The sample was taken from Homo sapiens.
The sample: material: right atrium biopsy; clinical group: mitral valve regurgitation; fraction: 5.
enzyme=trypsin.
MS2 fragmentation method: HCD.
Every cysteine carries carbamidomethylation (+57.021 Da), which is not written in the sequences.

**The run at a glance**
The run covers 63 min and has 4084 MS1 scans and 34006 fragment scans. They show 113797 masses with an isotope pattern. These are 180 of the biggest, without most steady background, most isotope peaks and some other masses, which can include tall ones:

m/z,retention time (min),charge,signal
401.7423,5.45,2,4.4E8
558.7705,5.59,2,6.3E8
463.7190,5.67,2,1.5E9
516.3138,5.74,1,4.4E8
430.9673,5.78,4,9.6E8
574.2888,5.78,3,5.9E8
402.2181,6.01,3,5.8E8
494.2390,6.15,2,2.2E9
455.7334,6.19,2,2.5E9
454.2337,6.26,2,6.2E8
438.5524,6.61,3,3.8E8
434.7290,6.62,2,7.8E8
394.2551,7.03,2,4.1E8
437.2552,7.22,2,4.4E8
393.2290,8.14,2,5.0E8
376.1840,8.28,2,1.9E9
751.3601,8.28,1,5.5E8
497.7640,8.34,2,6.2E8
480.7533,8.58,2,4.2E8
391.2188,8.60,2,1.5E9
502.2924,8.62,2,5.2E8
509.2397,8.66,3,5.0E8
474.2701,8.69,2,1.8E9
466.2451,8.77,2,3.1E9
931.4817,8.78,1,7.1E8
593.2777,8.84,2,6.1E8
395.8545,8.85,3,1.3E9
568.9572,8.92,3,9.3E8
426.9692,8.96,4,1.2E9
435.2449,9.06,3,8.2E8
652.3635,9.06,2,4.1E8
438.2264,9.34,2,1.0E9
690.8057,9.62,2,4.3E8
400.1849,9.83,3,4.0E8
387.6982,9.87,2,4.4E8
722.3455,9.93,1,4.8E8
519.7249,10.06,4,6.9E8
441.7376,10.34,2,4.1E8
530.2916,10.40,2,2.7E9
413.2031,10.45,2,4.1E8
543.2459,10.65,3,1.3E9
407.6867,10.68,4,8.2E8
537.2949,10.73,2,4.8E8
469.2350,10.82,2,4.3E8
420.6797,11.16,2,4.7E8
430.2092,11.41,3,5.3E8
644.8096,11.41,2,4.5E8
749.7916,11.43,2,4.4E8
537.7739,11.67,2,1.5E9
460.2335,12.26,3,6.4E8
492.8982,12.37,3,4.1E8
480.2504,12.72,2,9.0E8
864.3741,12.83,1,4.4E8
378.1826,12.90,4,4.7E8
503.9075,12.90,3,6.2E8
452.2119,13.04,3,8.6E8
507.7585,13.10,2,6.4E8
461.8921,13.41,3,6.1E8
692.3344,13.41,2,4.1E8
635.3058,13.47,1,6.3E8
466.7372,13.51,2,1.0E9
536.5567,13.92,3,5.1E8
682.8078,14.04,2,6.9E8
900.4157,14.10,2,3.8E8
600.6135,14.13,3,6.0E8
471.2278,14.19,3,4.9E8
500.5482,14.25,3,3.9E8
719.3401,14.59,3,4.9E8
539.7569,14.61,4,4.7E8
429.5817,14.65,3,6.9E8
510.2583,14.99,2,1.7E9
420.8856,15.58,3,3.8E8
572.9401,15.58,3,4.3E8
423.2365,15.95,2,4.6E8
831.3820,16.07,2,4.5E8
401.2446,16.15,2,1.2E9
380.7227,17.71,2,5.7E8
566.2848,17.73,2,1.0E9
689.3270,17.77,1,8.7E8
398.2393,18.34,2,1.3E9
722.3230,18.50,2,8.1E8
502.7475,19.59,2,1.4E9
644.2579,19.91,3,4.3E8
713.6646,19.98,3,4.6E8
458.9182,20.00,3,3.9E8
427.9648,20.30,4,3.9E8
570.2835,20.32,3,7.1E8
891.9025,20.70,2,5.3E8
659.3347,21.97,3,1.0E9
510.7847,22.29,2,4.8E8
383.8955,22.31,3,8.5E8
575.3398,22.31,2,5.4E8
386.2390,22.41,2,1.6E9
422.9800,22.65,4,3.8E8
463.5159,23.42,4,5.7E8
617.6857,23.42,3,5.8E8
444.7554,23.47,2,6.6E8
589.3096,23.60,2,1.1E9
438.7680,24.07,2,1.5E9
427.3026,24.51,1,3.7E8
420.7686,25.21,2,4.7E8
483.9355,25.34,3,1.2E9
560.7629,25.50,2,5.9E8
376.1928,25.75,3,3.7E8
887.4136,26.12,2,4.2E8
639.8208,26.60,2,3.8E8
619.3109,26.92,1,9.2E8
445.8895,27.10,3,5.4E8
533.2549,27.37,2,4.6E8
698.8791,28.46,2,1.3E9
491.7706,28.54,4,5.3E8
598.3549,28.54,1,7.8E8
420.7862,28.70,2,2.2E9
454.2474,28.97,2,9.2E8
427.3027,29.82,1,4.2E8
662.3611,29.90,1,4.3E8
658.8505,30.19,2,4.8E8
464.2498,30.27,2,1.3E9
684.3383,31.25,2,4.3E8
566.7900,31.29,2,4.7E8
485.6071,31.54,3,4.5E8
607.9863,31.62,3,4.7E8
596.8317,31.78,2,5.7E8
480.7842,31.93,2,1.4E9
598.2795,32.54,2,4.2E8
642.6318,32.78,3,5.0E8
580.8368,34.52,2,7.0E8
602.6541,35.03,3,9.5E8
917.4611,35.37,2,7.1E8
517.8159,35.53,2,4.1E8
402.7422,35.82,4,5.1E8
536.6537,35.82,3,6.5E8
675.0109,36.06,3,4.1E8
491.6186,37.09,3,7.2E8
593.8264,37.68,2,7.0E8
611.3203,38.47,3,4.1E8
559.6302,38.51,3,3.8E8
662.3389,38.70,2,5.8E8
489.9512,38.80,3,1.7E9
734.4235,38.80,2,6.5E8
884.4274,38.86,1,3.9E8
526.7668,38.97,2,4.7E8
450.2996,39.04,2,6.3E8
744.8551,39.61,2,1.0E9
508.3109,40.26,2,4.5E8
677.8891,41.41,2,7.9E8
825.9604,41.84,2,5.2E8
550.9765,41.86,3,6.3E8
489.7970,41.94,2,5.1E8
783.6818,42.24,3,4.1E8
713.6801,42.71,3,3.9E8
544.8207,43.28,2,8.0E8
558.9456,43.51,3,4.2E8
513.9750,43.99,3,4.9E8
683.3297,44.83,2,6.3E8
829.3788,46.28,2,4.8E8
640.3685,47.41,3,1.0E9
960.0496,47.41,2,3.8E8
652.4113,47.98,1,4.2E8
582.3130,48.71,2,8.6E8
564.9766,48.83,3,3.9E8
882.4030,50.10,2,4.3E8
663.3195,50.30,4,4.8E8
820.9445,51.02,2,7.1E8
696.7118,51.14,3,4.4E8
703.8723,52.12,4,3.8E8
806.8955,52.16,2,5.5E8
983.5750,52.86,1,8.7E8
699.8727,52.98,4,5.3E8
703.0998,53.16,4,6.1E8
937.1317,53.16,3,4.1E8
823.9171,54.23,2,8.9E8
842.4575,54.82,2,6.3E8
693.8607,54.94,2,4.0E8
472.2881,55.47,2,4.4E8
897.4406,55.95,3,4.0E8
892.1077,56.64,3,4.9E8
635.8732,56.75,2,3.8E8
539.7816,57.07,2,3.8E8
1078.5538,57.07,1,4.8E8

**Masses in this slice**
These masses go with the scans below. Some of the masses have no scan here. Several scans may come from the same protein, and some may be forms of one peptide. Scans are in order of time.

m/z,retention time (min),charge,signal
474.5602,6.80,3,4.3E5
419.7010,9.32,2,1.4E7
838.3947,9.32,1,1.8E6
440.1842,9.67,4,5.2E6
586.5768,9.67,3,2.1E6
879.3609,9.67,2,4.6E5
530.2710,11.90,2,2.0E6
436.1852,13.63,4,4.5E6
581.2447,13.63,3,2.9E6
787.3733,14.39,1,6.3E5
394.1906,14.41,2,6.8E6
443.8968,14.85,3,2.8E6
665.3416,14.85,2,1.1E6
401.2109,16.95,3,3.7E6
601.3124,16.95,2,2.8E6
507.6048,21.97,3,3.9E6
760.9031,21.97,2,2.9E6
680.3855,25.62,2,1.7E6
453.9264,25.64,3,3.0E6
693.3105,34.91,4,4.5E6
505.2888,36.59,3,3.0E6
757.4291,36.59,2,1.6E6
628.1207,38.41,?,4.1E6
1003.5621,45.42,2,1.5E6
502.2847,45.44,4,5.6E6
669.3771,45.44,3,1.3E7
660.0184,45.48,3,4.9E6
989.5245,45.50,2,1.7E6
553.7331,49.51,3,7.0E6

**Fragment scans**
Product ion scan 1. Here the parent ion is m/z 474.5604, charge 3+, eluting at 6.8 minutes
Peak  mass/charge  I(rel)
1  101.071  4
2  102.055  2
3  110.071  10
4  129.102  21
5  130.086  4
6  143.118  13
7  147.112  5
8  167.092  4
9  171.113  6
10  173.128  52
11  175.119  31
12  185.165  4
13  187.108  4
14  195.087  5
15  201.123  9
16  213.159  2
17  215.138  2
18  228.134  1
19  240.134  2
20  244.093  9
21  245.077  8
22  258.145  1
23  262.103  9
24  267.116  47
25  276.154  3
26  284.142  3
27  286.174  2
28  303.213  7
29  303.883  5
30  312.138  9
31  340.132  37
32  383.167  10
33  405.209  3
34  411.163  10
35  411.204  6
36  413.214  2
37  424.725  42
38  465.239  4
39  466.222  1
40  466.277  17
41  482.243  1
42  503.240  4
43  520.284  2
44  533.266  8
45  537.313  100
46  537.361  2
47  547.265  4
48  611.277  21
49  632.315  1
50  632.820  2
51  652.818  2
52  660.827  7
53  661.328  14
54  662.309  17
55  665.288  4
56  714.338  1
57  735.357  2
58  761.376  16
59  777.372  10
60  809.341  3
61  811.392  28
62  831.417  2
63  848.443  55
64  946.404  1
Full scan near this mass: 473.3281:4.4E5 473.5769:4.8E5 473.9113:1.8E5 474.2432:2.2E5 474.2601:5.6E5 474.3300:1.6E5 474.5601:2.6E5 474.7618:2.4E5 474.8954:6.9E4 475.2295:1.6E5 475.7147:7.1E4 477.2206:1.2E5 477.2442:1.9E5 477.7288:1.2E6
Peaks accounted for:
| m/z | ion |
|---|---|
| 147.112 | y1 +K |
| 276.154 | y2 +E |
| 413.214 | y3 +H |
| 714.338 | y6 +TAQ[Deamidated] |
| 811.392 | y7 +P |
| 503.240 | y9++ +GH |
| 201.123 | b2 +SL |
| 611.277 | b6 |
| 129.102 | y1-H2O |
| 130.086 | y1-NH3 |
| 258.145 | y2-H2O |
| 173.128 | a2 |
| 102.055 | immonium E |
| 110.071 | immonium H |
Peptide: SLSEGHPTAQ[Deamidated]HEK
Match confidence: fairly confident
Not ruled out: none

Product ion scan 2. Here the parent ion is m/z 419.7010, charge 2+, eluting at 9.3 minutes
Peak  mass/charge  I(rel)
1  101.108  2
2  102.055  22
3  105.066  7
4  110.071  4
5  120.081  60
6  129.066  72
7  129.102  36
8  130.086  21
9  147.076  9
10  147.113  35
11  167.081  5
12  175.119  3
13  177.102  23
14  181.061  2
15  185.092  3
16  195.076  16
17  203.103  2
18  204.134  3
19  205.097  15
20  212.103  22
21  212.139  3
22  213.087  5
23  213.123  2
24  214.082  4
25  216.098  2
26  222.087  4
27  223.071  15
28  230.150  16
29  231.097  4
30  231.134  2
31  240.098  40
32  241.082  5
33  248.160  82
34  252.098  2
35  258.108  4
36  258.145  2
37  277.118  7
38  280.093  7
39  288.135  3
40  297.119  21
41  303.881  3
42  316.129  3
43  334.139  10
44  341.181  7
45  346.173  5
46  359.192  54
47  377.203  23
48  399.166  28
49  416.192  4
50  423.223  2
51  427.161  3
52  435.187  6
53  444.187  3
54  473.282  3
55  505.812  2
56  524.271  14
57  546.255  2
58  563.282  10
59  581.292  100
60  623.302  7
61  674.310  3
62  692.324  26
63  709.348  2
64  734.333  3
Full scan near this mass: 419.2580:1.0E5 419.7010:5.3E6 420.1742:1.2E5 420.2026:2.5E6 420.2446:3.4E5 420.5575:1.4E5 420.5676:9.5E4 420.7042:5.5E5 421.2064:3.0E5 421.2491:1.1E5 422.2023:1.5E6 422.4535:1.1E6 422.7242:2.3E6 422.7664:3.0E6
Peaks accounted for:
| m/z | ion |
|---|---|
| 147.113 | y1 +K |
| 248.160 | y2 +T |
| 377.203 | y3 +E |
| 524.271 | y4 +F |
| 581.292 | y5 +G |
| 709.348 | y6 +Q |
| 258.108 | b2 +EQ |
| 129.102 | y1-H2O |
| 130.086 | y1-NH3 |
| 230.150 | y2-H2O |
| 231.134 | y2-NH3 |
| 359.192 | y3-H2O |
| 563.282 | y5-H2O |
| 692.324 | y6-NH3 |
| 346.173 | y6-H2O++ |
| 240.098 | b2-H2O |
| 241.082 | b2-NH3 |
| 297.119 | b3-H2O |
| 444.187 | b4-H2O |
| 102.055 | a1 |
| 177.102 | internal GF-CO |
| 203.103 | internal ET-CO |
| 205.097 | internal GF |
| 213.087 | internal ET-H2O |
| 231.097 | internal ET |
| 277.118 | internal FE |
| 316.129 | internal GFE-H2O |
| 334.139 | internal GFE |
| 435.187 | internal GFET |
| 101.108 | immonium K |
| 120.081 | immonium F |
Peptide: EQGFETK
Match confidence: confident
Not ruled out: none

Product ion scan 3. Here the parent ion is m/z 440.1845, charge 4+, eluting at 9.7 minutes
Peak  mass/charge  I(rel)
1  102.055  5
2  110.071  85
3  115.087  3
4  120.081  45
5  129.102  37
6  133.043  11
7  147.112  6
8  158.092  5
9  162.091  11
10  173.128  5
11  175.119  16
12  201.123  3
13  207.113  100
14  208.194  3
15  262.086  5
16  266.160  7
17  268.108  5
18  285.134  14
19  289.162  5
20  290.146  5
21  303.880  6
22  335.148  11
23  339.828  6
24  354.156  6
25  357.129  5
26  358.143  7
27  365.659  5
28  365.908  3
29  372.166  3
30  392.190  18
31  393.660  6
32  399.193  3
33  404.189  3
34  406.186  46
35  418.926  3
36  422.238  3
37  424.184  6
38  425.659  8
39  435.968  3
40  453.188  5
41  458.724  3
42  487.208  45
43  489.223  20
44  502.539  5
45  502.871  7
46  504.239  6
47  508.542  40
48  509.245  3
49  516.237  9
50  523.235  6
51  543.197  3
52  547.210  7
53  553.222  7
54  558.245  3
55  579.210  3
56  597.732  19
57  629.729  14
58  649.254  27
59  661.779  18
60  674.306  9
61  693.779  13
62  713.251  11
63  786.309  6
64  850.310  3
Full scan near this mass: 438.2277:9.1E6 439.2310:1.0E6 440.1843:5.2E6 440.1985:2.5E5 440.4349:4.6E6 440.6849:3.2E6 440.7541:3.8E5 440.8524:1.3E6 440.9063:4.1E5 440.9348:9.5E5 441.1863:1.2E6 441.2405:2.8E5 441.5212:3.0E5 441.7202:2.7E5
Peaks accounted for:
| m/z | ion |
|---|---|
| 175.119 | y1 +R |
| 335.148 | y2 +C |
| 406.186 | y3 +A |
| 553.222 | y4 +M[Oxidation] |
| 713.251 | y5 +C |
| 357.129 | y5++ |
| 850.310 | y6 +H |
| 425.659 | y6++ |
| 579.210 | y8++ +CF |
| 629.729 | y9++ +T |
| 693.779 | y10++ +K |
| 508.542 | y11+++ +H |
| 372.166 | b3 +SFH |
| 523.235 | b8++ |
| 158.092 | y1-NH3 |
| 489.223 | y4-CH4SO |
| 649.254 | y5-CH4SO |
| 786.309 | y6-CH4SO |
| 393.660 | y6-CH4SO++ |
| 547.210 | y8-CH4SO++ |
| 597.732 | y9-CH4SO++ |
| 661.779 | y10-CH4SO++ |
| 354.156 | b3-H2O |
| 207.113 | a2 |
| 424.184 | p-CH4SO++++ |
| 262.086 | internal TC |
| 266.160 | internal HK |
| 285.134 | internal FH |
| 110.071 | immonium H |
| 120.081 | immonium F |
| 133.043 | immonium C(cam) |
Peptide: SFHKTCFHCM[Oxidation]ACR
Match confidence: confident
Not ruled out: none

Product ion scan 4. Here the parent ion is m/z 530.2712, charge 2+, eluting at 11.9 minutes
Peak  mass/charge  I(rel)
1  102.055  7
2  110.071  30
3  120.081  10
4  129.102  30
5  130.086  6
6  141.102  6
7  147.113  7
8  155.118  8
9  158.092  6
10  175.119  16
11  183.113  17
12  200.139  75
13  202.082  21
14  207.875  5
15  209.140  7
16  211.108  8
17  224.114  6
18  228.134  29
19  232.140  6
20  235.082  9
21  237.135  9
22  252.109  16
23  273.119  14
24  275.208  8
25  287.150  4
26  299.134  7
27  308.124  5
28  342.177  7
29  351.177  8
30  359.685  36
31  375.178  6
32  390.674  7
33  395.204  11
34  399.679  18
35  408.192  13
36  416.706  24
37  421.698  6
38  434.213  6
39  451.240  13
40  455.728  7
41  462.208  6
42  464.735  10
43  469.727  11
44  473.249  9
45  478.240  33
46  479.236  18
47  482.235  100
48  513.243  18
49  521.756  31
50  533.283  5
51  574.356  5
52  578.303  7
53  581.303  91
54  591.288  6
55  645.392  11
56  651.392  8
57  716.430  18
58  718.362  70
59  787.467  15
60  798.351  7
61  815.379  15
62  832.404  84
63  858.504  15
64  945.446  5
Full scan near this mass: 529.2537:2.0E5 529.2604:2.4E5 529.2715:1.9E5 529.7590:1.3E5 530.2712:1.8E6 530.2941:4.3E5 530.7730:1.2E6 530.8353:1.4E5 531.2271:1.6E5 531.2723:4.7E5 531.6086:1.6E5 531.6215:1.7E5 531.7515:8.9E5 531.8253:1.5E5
Peaks accounted for:
| m/z | ion |
|---|---|
| 175.119 | y1 +R |
| 232.140 | y2 +G |
| 395.204 | y3 +Y |
| 482.235 | y4 +S |
| 581.303 | y5 +V |
| 718.362 | y6 +H |
| 359.685 | y6++ |
| 832.404 | y7 +N |
| 416.706 | y7++ |
| 473.249 | y8++ +L |
| 228.134 | b2 +NL |
| 342.177 | b3 +N |
| 479.236 | b4 +H |
| 578.303 | b5 +V |
| 158.092 | y1-NH3 |
| 815.379 | y7-NH3 |
| 408.192 | y7-NH3++ |
| 464.735 | y8-NH3++ |
| 211.108 | b2-NH3 |
| 462.208 | b4-NH3 |
| 434.213 | b8-H2O++ |
| 200.139 | a2 |
| 451.240 | a4 |
| 521.756 | p-NH3++ |
| 209.140 | internal HV-CO |
| 224.114 | internal NH-CO |
| 237.135 | internal HV |
| 252.109 | internal NH |
| 308.124 | internal SYG |
| 351.177 | internal NHV |
| 110.071 | immonium H |
Peptide: NLNHVSYGR
Match confidence: confident
Not ruled out: none
Another precursor seems to contribute: SNAAAAALDKK (2+, m/z 530.29): y1 147.113, b2 202.082, b3 273.119, y2 275.208, y5 574.356, y6 645.392, y7 716.430, y8 787.467, y9 858.504

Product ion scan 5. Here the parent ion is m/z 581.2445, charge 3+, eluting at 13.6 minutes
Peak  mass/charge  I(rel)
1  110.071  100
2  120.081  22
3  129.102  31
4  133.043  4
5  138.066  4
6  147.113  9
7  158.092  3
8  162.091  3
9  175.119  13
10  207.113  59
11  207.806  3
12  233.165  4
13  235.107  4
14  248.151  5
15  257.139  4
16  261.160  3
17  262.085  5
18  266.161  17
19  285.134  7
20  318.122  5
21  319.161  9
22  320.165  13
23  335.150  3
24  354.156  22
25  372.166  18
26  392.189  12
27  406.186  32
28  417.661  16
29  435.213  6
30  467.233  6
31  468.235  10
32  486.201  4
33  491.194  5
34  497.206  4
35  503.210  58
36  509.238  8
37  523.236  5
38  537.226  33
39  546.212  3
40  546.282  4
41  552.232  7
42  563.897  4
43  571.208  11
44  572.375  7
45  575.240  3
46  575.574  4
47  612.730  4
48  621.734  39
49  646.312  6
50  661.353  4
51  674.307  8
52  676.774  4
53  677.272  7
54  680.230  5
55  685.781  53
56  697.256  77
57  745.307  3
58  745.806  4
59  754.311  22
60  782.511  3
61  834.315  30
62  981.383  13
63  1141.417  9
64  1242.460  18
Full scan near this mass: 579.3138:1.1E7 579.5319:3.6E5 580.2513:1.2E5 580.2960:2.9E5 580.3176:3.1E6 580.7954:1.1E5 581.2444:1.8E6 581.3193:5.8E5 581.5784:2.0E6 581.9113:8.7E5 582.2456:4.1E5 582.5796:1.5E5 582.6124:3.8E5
Against scan 3, the neutral mass is about 16.00 Da lighter. The peaks in common include that scan's b3, b8++, y1, y2 and y3. Shifted by that mass, divided by the ion's charge: scan 3's y4 to 537.226, y5 to 697.256, y6 to 834.315, y6++ to 417.661, y8++ to 571.208.
Peaks accounted for:
| m/z | ion |
|---|---|
| 175.119 | y1 +R |
| 335.150 | y2 +C |
| 406.186 | y3 +A |
| 537.226 | y4 +M |
| 697.256 | y5 +C |
| 834.315 | y6 +H |
| 417.661 | y6++ |
| 981.383 | y7 +F |
| 491.194 | y7++ |
| 1141.417 | y8 +C |
| 571.208 | y8++ |
| 1242.460 | y9 +T |
| 621.734 | y9++ |
| 685.781 | y10++ +K |
| 754.311 | y11++ +H |
| 503.210 | y11+++ |
| 552.232 | y12+++ +F |
| 235.107 | b2 +SF |
| 372.166 | b3 +H |
| 523.236 | b8++ |
| 158.092 | y1-NH3 |
| 318.122 | y2-NH3 |
| 680.230 | y5-NH3 |
| 612.730 | y9-H2O++ |
| 676.774 | y10-H2O++ |
| 677.272 | y10-NH3++ |
| 745.307 | y11-H2O++ |
| 354.156 | b3-H2O |
| 207.113 | a2 |
| 575.240 | p-H2O+++ |
| 257.139 | internal FH-CO |
| 262.085 | internal TC |
| 266.161 | internal HK |
| 285.134 | internal FH |
| 546.212 | internal TCFH |
| 110.071 | immonium H |
| 120.081 | immonium F |
| 133.043 | immonium C(cam) |
| 575.574 | p-H2O+++ isotope |
| 745.806 | y11-H2O++ isotope |
Peptide: SFHKTCFHCMACR
Match confidence: confident
Not ruled out: none

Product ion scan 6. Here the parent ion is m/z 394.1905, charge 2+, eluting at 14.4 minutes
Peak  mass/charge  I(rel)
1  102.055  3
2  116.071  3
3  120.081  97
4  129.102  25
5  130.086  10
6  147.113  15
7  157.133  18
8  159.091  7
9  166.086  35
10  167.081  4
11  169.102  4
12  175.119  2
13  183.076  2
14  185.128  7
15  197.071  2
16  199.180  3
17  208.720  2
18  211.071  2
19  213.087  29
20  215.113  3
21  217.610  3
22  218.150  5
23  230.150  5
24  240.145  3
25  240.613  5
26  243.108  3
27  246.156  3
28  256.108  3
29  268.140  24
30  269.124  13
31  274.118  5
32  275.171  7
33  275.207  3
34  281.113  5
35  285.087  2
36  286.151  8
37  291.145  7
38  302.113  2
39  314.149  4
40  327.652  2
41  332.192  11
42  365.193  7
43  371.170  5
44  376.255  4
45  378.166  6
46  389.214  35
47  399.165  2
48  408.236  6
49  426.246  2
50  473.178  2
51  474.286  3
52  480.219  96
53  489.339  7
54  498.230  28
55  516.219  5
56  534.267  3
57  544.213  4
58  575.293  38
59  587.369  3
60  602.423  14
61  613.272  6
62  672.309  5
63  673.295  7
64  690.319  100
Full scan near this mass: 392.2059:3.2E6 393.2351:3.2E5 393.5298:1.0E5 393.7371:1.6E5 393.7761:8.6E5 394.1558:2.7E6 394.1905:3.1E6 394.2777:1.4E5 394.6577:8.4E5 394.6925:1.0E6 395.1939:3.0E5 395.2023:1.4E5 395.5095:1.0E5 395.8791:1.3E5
Peaks accounted for:
| m/z | ion |
|---|---|
| 147.113 | y1 +K |
| 218.150 | y2 +A |
| 275.171 | y3 +G |
| 332.192 | y4 +G |
| 389.214 | y5 +G |
| 575.293 | y6 +W |
| 690.319 | y7 +N[Deamidated] |
| 213.087 | b2 +PN[Deamidated] |
| 399.165 | b3 +W |
| 129.102 | y1-H2O |
| 130.086 | y1-NH3 |
| 673.295 | y7-NH3 |
| 371.170 | a3 |
| 243.108 | internal GGGA |
| 159.091 | immonium W |
Peptide: PN[Deamidated]WGGGAK
Match confidence: confident
Not ruled out: none

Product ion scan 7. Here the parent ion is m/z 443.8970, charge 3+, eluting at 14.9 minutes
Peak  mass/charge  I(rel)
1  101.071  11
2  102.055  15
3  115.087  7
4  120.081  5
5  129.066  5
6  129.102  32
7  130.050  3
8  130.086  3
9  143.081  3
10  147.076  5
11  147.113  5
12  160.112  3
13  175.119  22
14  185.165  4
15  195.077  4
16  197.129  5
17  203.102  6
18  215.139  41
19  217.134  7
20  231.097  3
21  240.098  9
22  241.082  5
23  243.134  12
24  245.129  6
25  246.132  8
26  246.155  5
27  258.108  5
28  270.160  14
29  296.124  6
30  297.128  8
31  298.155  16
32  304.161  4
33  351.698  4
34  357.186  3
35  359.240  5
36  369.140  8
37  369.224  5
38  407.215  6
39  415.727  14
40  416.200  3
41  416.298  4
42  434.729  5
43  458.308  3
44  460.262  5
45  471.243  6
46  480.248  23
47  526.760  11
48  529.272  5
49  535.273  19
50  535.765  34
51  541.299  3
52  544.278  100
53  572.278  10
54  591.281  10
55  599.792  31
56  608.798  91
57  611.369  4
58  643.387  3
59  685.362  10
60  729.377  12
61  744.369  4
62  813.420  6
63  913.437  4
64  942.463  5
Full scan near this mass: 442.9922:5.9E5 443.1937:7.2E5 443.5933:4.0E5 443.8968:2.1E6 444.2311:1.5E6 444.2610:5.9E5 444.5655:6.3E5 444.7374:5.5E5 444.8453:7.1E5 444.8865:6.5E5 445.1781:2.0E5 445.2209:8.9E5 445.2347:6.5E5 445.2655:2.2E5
Peaks accounted for:
| m/z | ion |
|---|---|
| 175.119 | y1 +R |
| 304.161 | y2 +E |
| 460.262 | y3 +R |
| 351.698 | y5++ +LE |
| 415.727 | y6++ +Q |
| 480.248 | y7++ +E |
| 544.278 | y8++ +Q |
| 608.798 | y9++ +E |
| 243.134 | b2 +LE |
| 572.278 | y4-NH3 |
| 685.362 | y5-NH3 |
| 813.420 | y6-NH3 |
| 407.215 | y6-NH3++ |
| 942.463 | y7-NH3 |
| 471.243 | y7-H2O++ |
| 535.273 | y8-H2O++ |
| 535.765 | y8-NH3++ |
| 599.792 | y9-H2O++ |
| 215.139 | a2 |
| 240.098 | internal EQ-H2O |
| 258.108 | internal EQ |
| 101.071 | immonium Q |
| 102.055 | immonium E |
Peptide: LEQEQLERER
Match confidence: confident
Not ruled out: none

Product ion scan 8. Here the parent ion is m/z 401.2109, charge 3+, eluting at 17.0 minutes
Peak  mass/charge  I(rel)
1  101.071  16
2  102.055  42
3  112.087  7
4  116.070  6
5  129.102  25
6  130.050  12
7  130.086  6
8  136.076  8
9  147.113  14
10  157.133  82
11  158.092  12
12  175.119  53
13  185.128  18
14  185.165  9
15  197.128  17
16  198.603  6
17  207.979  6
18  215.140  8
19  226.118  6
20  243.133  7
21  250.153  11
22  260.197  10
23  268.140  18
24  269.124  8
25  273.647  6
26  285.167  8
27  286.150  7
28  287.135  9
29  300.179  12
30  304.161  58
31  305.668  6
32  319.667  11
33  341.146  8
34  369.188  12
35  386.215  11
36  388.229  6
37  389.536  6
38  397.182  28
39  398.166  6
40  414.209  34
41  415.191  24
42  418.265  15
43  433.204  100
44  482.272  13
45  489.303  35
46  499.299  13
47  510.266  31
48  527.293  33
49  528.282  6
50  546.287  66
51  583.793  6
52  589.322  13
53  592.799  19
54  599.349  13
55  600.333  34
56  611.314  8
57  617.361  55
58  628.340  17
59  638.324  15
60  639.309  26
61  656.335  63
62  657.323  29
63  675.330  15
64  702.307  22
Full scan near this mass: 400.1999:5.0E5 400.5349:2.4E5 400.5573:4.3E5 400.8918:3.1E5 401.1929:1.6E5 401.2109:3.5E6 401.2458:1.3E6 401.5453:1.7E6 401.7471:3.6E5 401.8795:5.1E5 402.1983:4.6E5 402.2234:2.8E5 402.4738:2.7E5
Peaks accounted for:
| m/z | ion |
|---|---|
| 175.119 | y1 +R |
| 304.161 | y2 +E |
| 433.204 | y3 +E |
| 546.287 | y4 +I |
| 273.647 | y4++ |
| 675.330 | y5 +E |
| 285.167 | b2 +QR |
| 414.209 | b3 +E |
| 527.293 | b4 +L |
| 656.335 | b5 +E |
| 158.092 | y1-NH3 |
| 286.150 | y2-H2O |
| 287.135 | y2-NH3 |
| 415.191 | y3-H2O |
| 528.282 | y4-H2O |
| 657.323 | y5-H2O |
| 268.140 | b2-NH3 |
| 397.182 | b3-NH3 |
| 198.603 | b3-H2O++ |
| 510.266 | b4-NH3 |
| 638.324 | b5-H2O |
| 639.309 | b5-NH3 |
| 319.667 | b5-H2O++ |
| 101.071 | a1 |
| 386.215 | a3 |
| 499.299 | a4 |
| 628.340 | a5 |
| 215.140 | internal EL-CO |
| 243.133 | internal EL |
| 102.055 | immonium E |
| 112.087 | immonium R-NH3 |
Peptide: QRELEIEER
Match confidence: confident
Not ruled out: none

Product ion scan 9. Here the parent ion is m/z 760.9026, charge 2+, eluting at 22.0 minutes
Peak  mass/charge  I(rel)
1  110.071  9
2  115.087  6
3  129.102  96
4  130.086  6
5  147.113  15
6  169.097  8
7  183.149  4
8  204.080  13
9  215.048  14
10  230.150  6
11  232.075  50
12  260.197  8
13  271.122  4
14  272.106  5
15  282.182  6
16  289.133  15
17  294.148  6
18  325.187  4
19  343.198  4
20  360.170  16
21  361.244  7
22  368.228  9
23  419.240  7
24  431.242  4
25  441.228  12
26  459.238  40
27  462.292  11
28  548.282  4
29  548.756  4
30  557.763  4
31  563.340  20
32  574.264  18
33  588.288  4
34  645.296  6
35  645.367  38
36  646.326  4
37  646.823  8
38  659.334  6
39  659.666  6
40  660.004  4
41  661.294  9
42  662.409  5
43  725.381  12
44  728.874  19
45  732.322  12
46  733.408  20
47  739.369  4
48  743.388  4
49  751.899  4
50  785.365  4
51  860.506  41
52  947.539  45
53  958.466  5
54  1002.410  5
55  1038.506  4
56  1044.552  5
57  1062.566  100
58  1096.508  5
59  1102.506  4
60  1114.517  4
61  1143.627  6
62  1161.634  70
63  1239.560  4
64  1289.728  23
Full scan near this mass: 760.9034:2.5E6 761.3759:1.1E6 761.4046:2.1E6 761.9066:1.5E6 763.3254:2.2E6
Peaks accounted for:
| m/z | ion |
|---|---|
| 147.113 | y1 +K |
| 260.197 | y2 +L |
| 361.244 | y3 +T |
| 462.292 | y4 +T |
| 563.340 | y5 +T |
| 662.409 | y6 +V |
| 860.506 | y8 +PT |
| 947.539 | y9 +S |
| 1062.566 | y10 +D |
| 1161.634 | y11 +V |
| 1289.728 | y12 +K |
| 645.367 | y12++ |
| 725.381 | y13++ +C |
| 232.075 | b2 +AC |
| 360.170 | b3 +K |
| 459.238 | b4 +V |
| 574.264 | b5 +D |
| 661.294 | b6 +S |
| 958.466 | b9 +PTV |
| 129.102 | y1-H2O |
| 130.086 | y1-NH3 |
| 1044.552 | y10-H2O |
| 1143.627 | y11-H2O |
| 441.228 | b4-H2O |
| 204.080 | a2 |
| 431.242 | a4 |
| 751.899 | p-H2O++ |
| 289.133 | internal CK |
| 343.198 | internal KVD |
Peptide: ACKVDSPTVTTTLK
Match confidence: confident
Not ruled out: none

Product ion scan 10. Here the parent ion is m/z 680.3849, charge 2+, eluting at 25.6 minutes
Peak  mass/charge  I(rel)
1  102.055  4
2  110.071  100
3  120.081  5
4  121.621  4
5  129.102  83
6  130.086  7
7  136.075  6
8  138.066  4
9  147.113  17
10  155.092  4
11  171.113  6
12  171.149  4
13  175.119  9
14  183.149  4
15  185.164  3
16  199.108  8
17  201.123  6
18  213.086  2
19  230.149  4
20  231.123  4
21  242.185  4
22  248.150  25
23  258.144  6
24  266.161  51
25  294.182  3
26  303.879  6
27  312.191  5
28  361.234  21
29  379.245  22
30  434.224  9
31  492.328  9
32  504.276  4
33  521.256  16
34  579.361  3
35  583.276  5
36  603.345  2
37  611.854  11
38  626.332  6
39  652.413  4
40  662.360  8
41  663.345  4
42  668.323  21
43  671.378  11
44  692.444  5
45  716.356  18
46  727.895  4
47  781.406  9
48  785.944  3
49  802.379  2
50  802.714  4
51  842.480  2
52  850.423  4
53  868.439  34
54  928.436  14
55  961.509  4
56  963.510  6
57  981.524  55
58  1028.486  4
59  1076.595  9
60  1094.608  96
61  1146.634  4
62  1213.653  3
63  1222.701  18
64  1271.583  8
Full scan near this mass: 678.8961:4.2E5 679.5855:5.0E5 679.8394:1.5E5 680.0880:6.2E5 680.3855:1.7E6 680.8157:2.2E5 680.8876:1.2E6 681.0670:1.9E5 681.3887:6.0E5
Peaks accounted for:
| m/z | ion |
|---|---|
| 147.113 | y1 +K |
| 434.224 | y4 +GTE |
| 521.256 | y5 +S |
| 668.323 | y6 +F |
| 781.406 | y7 +I |
| 868.439 | y8 +S |
| 981.524 | y9 +I |
| 1094.608 | y10 +I |
| 1222.701 | y11 +K |
| 611.854 | y11++ |
| 266.161 | b2 +HK |
| 379.245 | b3 +I |
| 492.328 | b4 +I |
| 579.361 | b5 +S |
| 692.444 | b6 +I |
| 1213.653 | b11 |
| 129.102 | y1-H2O |
| 130.086 | y1-NH3 |
| 258.144 | y2-H2O |
| 850.423 | y8-H2O |
| 963.510 | y9-H2O |
| 1076.595 | y10-H2O |
| 603.345 | y11-NH3++ |
| 248.150 | b2-H2O |
| 361.234 | b3-H2O |
| 671.378 | p-H2O++ |
| 201.123 | internal IS |
| 242.185 | internal KI |
| 102.055 | immonium E |
| 110.071 | immonium H |
| 120.081 | immonium F |
Peptide: HKIISIFSGTEK
Match confidence: confident
Not ruled out: none

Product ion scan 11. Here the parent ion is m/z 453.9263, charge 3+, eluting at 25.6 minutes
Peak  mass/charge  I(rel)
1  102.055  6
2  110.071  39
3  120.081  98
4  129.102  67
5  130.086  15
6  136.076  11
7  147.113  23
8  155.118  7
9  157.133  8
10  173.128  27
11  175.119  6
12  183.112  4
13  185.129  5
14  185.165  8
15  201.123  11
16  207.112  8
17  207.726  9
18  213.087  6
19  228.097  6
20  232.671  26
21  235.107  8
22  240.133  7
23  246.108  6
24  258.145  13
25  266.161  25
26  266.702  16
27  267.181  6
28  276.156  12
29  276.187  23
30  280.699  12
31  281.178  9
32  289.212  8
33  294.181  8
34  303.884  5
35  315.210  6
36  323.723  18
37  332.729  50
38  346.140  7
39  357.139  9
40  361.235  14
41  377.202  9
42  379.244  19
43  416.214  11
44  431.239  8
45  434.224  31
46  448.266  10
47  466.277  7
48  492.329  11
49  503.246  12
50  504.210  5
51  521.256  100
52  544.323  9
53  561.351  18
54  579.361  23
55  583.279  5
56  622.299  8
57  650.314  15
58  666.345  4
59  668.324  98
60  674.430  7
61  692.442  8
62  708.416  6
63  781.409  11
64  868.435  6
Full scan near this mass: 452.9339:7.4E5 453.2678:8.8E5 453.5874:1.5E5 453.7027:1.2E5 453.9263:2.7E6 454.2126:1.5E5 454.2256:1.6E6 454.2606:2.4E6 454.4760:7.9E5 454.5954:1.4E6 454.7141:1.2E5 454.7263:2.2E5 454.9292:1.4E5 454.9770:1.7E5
Same neutral mass as scan 10, at another charge and at about the same time. Recurring here: scan 10's b5, b6, y1, y4, y5, y6, y7 and y8.
Peaks accounted for:
| m/z | ion |
|---|---|
| 147.113 | y1 +K |
| 276.156 | y2 +E |
| 377.202 | y3 +T |
| 434.224 | y4 +G |
| 521.256 | y5 +S |
| 668.324 | y6 +F |
| 781.409 | y7 +I |
| 868.435 | y8 +S |
| 266.161 | b2 +HK |
| 379.244 | b3 +I |
| 492.329 | b4 +I |
| 579.361 | b5 +S |
| 692.442 | b6 +I |
| 129.102 | y1-H2O |
| 130.086 | y1-NH3 |
| 258.145 | y2-H2O |
| 416.214 | y4-H2O |
| 503.246 | y5-H2O |
| 650.314 | y6-H2O |
| 361.235 | b3-H2O |
| 561.351 | b5-H2O |
| 281.178 | b5-H2O++ |
| 674.430 | b6-H2O |
| 173.128 | internal IS-CO |
| 183.112 | internal IS-H2O |
| 201.123 | internal IS |
| 207.112 | internal FS-CO |
| 228.097 | internal SGT-H2O |
| 235.107 | internal FS |
| 246.108 | internal SGT |
| 102.055 | immonium E |
| 110.071 | immonium H |
| 120.081 | immonium F |
Peptide: HKIISIFSGTEK
Match confidence: confident
Not ruled out: none

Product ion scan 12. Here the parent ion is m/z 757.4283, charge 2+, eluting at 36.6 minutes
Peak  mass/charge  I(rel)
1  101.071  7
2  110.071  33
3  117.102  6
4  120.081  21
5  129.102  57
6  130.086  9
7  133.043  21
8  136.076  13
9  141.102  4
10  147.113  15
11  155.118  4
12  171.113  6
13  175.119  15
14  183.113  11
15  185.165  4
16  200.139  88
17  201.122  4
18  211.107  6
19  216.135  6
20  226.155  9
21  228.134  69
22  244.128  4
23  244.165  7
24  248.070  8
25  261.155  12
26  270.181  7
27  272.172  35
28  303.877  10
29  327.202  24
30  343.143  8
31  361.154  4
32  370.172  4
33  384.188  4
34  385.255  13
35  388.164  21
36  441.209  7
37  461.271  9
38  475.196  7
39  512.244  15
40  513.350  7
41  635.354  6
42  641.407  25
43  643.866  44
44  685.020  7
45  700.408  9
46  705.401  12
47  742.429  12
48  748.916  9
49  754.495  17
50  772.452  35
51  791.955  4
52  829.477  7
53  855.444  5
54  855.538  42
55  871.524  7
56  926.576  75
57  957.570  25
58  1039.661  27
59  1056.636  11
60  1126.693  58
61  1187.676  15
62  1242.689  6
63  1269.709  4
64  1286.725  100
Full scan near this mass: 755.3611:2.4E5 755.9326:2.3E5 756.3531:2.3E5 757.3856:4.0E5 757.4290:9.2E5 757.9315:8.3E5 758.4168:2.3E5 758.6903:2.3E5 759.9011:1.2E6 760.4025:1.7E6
Peaks accounted for:
| m/z | ion |
|---|---|
| 175.119 | y1 +R |
| 272.172 | y2 +P |
| 385.255 | y3 +I |
| 513.350 | y4 +K |
| 641.407 | y5 +Q |
| 754.495 | y6 +I |
| 855.538 | y7 +T |
| 926.576 | y8 +A |
| 1039.661 | y9 +L |
| 1126.693 | y10 +S |
| 1286.725 | y11 +C |
| 643.866 | y11++ |
| 700.408 | y12++ +I |
| 228.134 | b2 +NI |
| 388.164 | b3 +C |
| 475.196 | b4 +S |
| 1242.689 | b11 |
| 1269.709 | y11-NH3 |
| 635.354 | y11-NH3++ |
| 211.107 | b2-NH3 |
| 855.444 | b8-H2O |
| 200.139 | a2 |
| 748.916 | p-NH3++ |
| 183.113 | internal SL-H2O |
| 201.122 | internal SL |
| 248.070 | internal CS |
| 343.143 | internal ICS-H2O |
| 361.154 | internal ICS |
| 101.071 | immonium Q |
| 133.043 | immonium C(cam) |
Peptide: NICSLATIQKIPR
Match confidence: confident
Not ruled out: none

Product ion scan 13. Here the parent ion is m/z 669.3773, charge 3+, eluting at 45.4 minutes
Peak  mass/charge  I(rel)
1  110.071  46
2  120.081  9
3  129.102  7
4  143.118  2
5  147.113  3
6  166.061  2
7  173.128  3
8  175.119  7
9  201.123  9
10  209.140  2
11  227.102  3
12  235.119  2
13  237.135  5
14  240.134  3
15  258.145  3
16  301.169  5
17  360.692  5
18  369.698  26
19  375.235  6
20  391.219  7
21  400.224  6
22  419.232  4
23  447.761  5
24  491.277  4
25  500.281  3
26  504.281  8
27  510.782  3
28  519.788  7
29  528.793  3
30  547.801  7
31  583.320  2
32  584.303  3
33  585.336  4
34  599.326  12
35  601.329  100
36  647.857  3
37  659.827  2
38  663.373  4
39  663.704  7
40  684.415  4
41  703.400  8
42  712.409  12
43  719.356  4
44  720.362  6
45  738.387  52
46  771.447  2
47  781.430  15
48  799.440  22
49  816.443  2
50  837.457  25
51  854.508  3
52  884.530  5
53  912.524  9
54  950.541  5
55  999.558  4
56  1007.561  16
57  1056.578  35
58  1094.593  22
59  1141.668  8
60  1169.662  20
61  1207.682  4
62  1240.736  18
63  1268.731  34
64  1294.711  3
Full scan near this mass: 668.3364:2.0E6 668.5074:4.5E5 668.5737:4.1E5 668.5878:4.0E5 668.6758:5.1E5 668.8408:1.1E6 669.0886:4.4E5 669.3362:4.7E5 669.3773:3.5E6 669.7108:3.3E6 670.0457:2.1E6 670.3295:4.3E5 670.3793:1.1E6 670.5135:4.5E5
Peaks accounted for:
| m/z | ion |
|---|---|
| 175.119 | y1 +R |
| 375.235 | y3 +LS |
| 504.281 | y4 +E |
| 601.329 | y5 +P |
| 301.169 | y5++ |
| 738.387 | y6 +H |
| 369.698 | y6++ |
| 837.457 | y7 +V |
| 419.232 | y7++ |
| 950.541 | y8 +L |
| 1007.561 | y9 +G |
| 1094.593 | y10 +S |
| 547.801 | y10++ |
| 1207.682 | y11 +L |
| 1294.711 | y12 +S |
| 647.857 | y12++ |
| 599.326 | b7 |
| 712.409 | b8 +L |
| 799.440 | b9 +S |
| 400.224 | b9++ |
| 912.524 | b10 +L |
| 999.558 | b11 +S |
| 500.281 | b11++ |
| 1056.578 | b12 +G |
| 528.793 | b12++ |
| 1169.662 | b13 +L |
| 585.336 | b13++ |
| 1268.731 | b14 +V |
| 703.400 | b15++ +H |
| 816.443 | b17++ +PE |
| 583.320 | y5-H2O |
| 584.303 | y5-NH3 |
| 360.692 | y6-H2O++ |
| 781.430 | b9-H2O |
| 391.219 | b9-H2O++ |
| 447.761 | b10-H2O++ |
| 491.277 | b11-H2O++ |
| 519.788 | b12-H2O++ |
| 684.415 | a8 |
| 771.447 | a9 |
| 884.530 | a10 |
| 1141.668 | a13 |
| 1240.736 | a14 |
| 663.373 | p-H2O+++ |
| 663.704 | p-NH3+++ |
| 173.128 | internal LS-CO |
| 201.123 | internal LS |
| 209.140 | internal VH-CO |
| 227.102 | internal PE |
| 235.119 | internal HP |
| 237.135 | internal VH |
| 240.134 | internal LGS-H2O |
| 258.145 | internal LGS |
| 110.071 | immonium H |
Peptide: RAGLGSGLSLSGLVHPELSR
Match confidence: confident
Not ruled out: none

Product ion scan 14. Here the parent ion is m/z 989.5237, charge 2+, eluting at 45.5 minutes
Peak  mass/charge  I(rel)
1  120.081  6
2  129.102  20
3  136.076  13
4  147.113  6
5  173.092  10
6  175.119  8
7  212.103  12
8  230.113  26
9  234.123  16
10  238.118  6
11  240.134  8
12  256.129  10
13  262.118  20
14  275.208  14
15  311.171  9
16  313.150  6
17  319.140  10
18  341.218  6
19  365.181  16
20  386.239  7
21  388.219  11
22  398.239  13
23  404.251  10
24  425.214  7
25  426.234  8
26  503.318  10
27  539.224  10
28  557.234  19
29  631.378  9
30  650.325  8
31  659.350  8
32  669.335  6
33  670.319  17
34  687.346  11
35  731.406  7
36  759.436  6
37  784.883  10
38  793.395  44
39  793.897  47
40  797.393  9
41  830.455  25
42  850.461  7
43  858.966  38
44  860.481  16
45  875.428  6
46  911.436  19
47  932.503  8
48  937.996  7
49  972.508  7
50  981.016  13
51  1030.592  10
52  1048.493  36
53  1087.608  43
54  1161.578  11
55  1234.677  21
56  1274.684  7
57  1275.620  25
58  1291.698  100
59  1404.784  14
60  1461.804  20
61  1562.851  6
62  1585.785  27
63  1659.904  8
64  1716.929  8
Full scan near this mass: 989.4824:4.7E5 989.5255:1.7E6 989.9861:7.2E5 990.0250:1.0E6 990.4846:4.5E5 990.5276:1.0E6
Peaks accounted for:
| m/z | ion |
|---|---|
| 147.113 | y1 +K |
| 275.208 | y2 +K |
| 404.251 | y3 +E |
| 503.318 | y4 +V |
| 631.378 | y5 +Q |
| 759.436 | y6 +Q |
| 860.481 | y7 +T |
| 1030.592 | y9 +GL |
| 1087.608 | y10 +G |
| 1234.677 | y11 +F |
| 1291.698 | y12 +G |
| 1404.784 | y13 +I |
| 1461.804 | y14 +G |
| 731.406 | y14++ |
| 1562.851 | y15 +T |
| 1659.904 | y16 +P |
| 830.455 | y16++ |
| 1716.929 | y17 +G |
| 858.966 | y17++ |
| 932.503 | y18++ +F |
| 262.118 | b2 +NF |
| 319.140 | b3 +G |
| 687.346 | b7 |
| 129.102 | y1-H2O |
| 386.239 | y3-H2O |
| 1274.684 | y12-NH3 |
| 850.461 | y17-NH3++ |
| 557.234 | b6-NH3 |
| 669.335 | b7-H2O |
| 670.319 | b7-NH3 |
| 234.123 | a2 |
| 659.350 | a7 |
| 981.016 | p-NH3++ |
| 212.103 | internal TQ-H2O |
| 230.113 | internal TQ |
| 238.118 | internal GPT-H2O |
| 256.129 | internal GPT |
| 313.150 | internal GPTG |
| 426.234 | internal PTGIG |
| 120.081 | immonium F |
Peptide: NFGPTGIGFGGLTQQVEKK
Match confidence: confident
Not ruled out: none

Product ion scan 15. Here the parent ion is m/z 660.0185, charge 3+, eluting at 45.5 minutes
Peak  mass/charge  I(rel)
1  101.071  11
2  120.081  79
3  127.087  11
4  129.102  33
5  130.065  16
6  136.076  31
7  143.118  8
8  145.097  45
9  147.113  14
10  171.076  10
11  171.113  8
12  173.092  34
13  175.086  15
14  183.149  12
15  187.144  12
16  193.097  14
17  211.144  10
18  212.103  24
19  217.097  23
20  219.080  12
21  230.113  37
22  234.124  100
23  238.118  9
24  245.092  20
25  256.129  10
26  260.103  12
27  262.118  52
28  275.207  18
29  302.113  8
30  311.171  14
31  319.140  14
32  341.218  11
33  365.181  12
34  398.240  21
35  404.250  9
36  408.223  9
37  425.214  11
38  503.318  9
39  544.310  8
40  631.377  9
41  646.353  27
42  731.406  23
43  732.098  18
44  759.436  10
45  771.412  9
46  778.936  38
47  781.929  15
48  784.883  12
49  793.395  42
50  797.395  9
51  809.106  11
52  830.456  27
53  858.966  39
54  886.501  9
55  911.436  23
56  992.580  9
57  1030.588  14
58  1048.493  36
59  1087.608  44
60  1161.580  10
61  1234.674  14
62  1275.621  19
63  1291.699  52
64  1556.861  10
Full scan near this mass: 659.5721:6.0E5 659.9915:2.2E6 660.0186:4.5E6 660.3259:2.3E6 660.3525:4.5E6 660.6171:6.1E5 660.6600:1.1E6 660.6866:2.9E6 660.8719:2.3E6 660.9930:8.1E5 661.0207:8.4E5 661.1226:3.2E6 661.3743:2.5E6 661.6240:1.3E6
The same neutral mass as scan 14, in a different charge state and at about the same time. Recurring here: scan 14's y6, y9, y10, y11, y12, y14++, y16++ and y17++.
Peaks accounted for:
| m/z | ion |
|---|---|
| 147.113 | y1 +K |
| 275.207 | y2 +K |
| 404.250 | y3 +E |
| 503.318 | y4 +V |
| 631.377 | y5 +Q |
| 759.436 | y6 +Q |
| 1030.588 | y9 +GLT |
| 1087.608 | y10 +G |
| 544.310 | y10++ |
| 1234.674 | y11 +F |
| 1291.699 | y12 +G |
| 646.353 | y12++ |
| 731.406 | y14++ +GI |
| 781.929 | y15++ +T |
| 830.456 | y16++ +P |
| 858.966 | y17++ +G |
| 262.118 | b2 +NF |
| 319.140 | b3 +G |
| 129.102 | y1-H2O |
| 245.092 | b2-NH3 |
| 302.113 | b3-NH3 |
| 234.124 | a2 |
| 143.118 | internal GI-CO |
| 171.113 | internal GI |
| 238.118 | internal GPT-H2O |
| 256.129 | internal GPT |
| 101.071 | immonium Q |
| 120.081 | immonium F |
Peptide: NFGPTGIGFGGLTQQVEKK
Match confidence: confident
Not ruled out: none
Another precursor seems to contribute: TAGYPNVNIHNFTTSWR (3+, m/z 659.99): b2 173.092, b3 230.113, y6 797.395, y7 911.436, y8 1048.493, y9 1161.580, y10 1275.621

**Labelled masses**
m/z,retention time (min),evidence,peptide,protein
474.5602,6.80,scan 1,SLSEGHPTAQ[Deamidated]HEK,ACADVL
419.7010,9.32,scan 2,EQGFETK,ADK
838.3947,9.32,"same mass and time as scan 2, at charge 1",EQGFETK,ADK
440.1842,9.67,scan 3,SFHKTCFHCM[Oxidation]ACR,CSRP3
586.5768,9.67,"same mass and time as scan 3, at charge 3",SFHKTCFHCM[Oxidation]ACR,CSRP3
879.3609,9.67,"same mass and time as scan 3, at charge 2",SFHKTCFHCM[Oxidation]ACR,CSRP3
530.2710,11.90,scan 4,NLNHVSYGR,GLUD1 (or a close relative)
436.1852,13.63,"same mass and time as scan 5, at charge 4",SFHKTCFHCMACR,CSRP3
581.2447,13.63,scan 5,SFHKTCFHCMACR,CSRP3
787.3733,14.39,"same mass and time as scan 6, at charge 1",PN[Deamidated]WGGGAK,CSRP3
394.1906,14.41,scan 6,PN[Deamidated]WGGGAK,CSRP3
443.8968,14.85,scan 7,LEQEQLERER,ENAH
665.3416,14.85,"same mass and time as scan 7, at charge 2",LEQEQLERER,ENAH
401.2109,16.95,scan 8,QRELEIEER,EIF3A
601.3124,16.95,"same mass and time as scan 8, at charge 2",QRELEIEER,EIF3A
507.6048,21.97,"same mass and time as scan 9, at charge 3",ACKVDSPTVTTTLK,KLC1
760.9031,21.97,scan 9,ACKVDSPTVTTTLK,KLC1
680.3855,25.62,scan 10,HKIISIFSGTEK,PAK2
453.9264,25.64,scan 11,HKIISIFSGTEK,PAK2
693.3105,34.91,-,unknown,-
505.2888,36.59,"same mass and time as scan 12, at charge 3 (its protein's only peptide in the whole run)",NICSLATIQKIPR,WIPI2 (rests on one peptide)
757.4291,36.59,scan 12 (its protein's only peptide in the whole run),NICSLATIQKIPR,WIPI2 (rests on one peptide)
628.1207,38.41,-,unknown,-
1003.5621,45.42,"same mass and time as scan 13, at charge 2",RAGLGSGLSLSGLVHPELSR,ACADVL
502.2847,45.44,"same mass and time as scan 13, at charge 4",RAGLGSGLSLSGLVHPELSR,ACADVL
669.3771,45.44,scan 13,RAGLGSGLSLSGLVHPELSR,ACADVL
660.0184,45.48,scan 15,NFGPTGIGFGGLTQQVEKK,CSRP3
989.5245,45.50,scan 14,NFGPTGIGFGGLTQQVEKK,CSRP3
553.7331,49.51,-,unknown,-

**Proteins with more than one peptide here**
- Scans 1 and 13: 2 peptides of Very long-chain specific acyl-CoA dehydrogenase, mitochondrial (ACADVL, P49748). These scans cover residues 512-531 and 588-600 of its 655 residues.
- Scans 3, 5, 6, 14 and 15: 3 peptides of Cysteine and glycine-rich protein 3 (CSRP3, P50461). These scans cover residues 2-9, 29-41 and 175-193 of its 194 residues.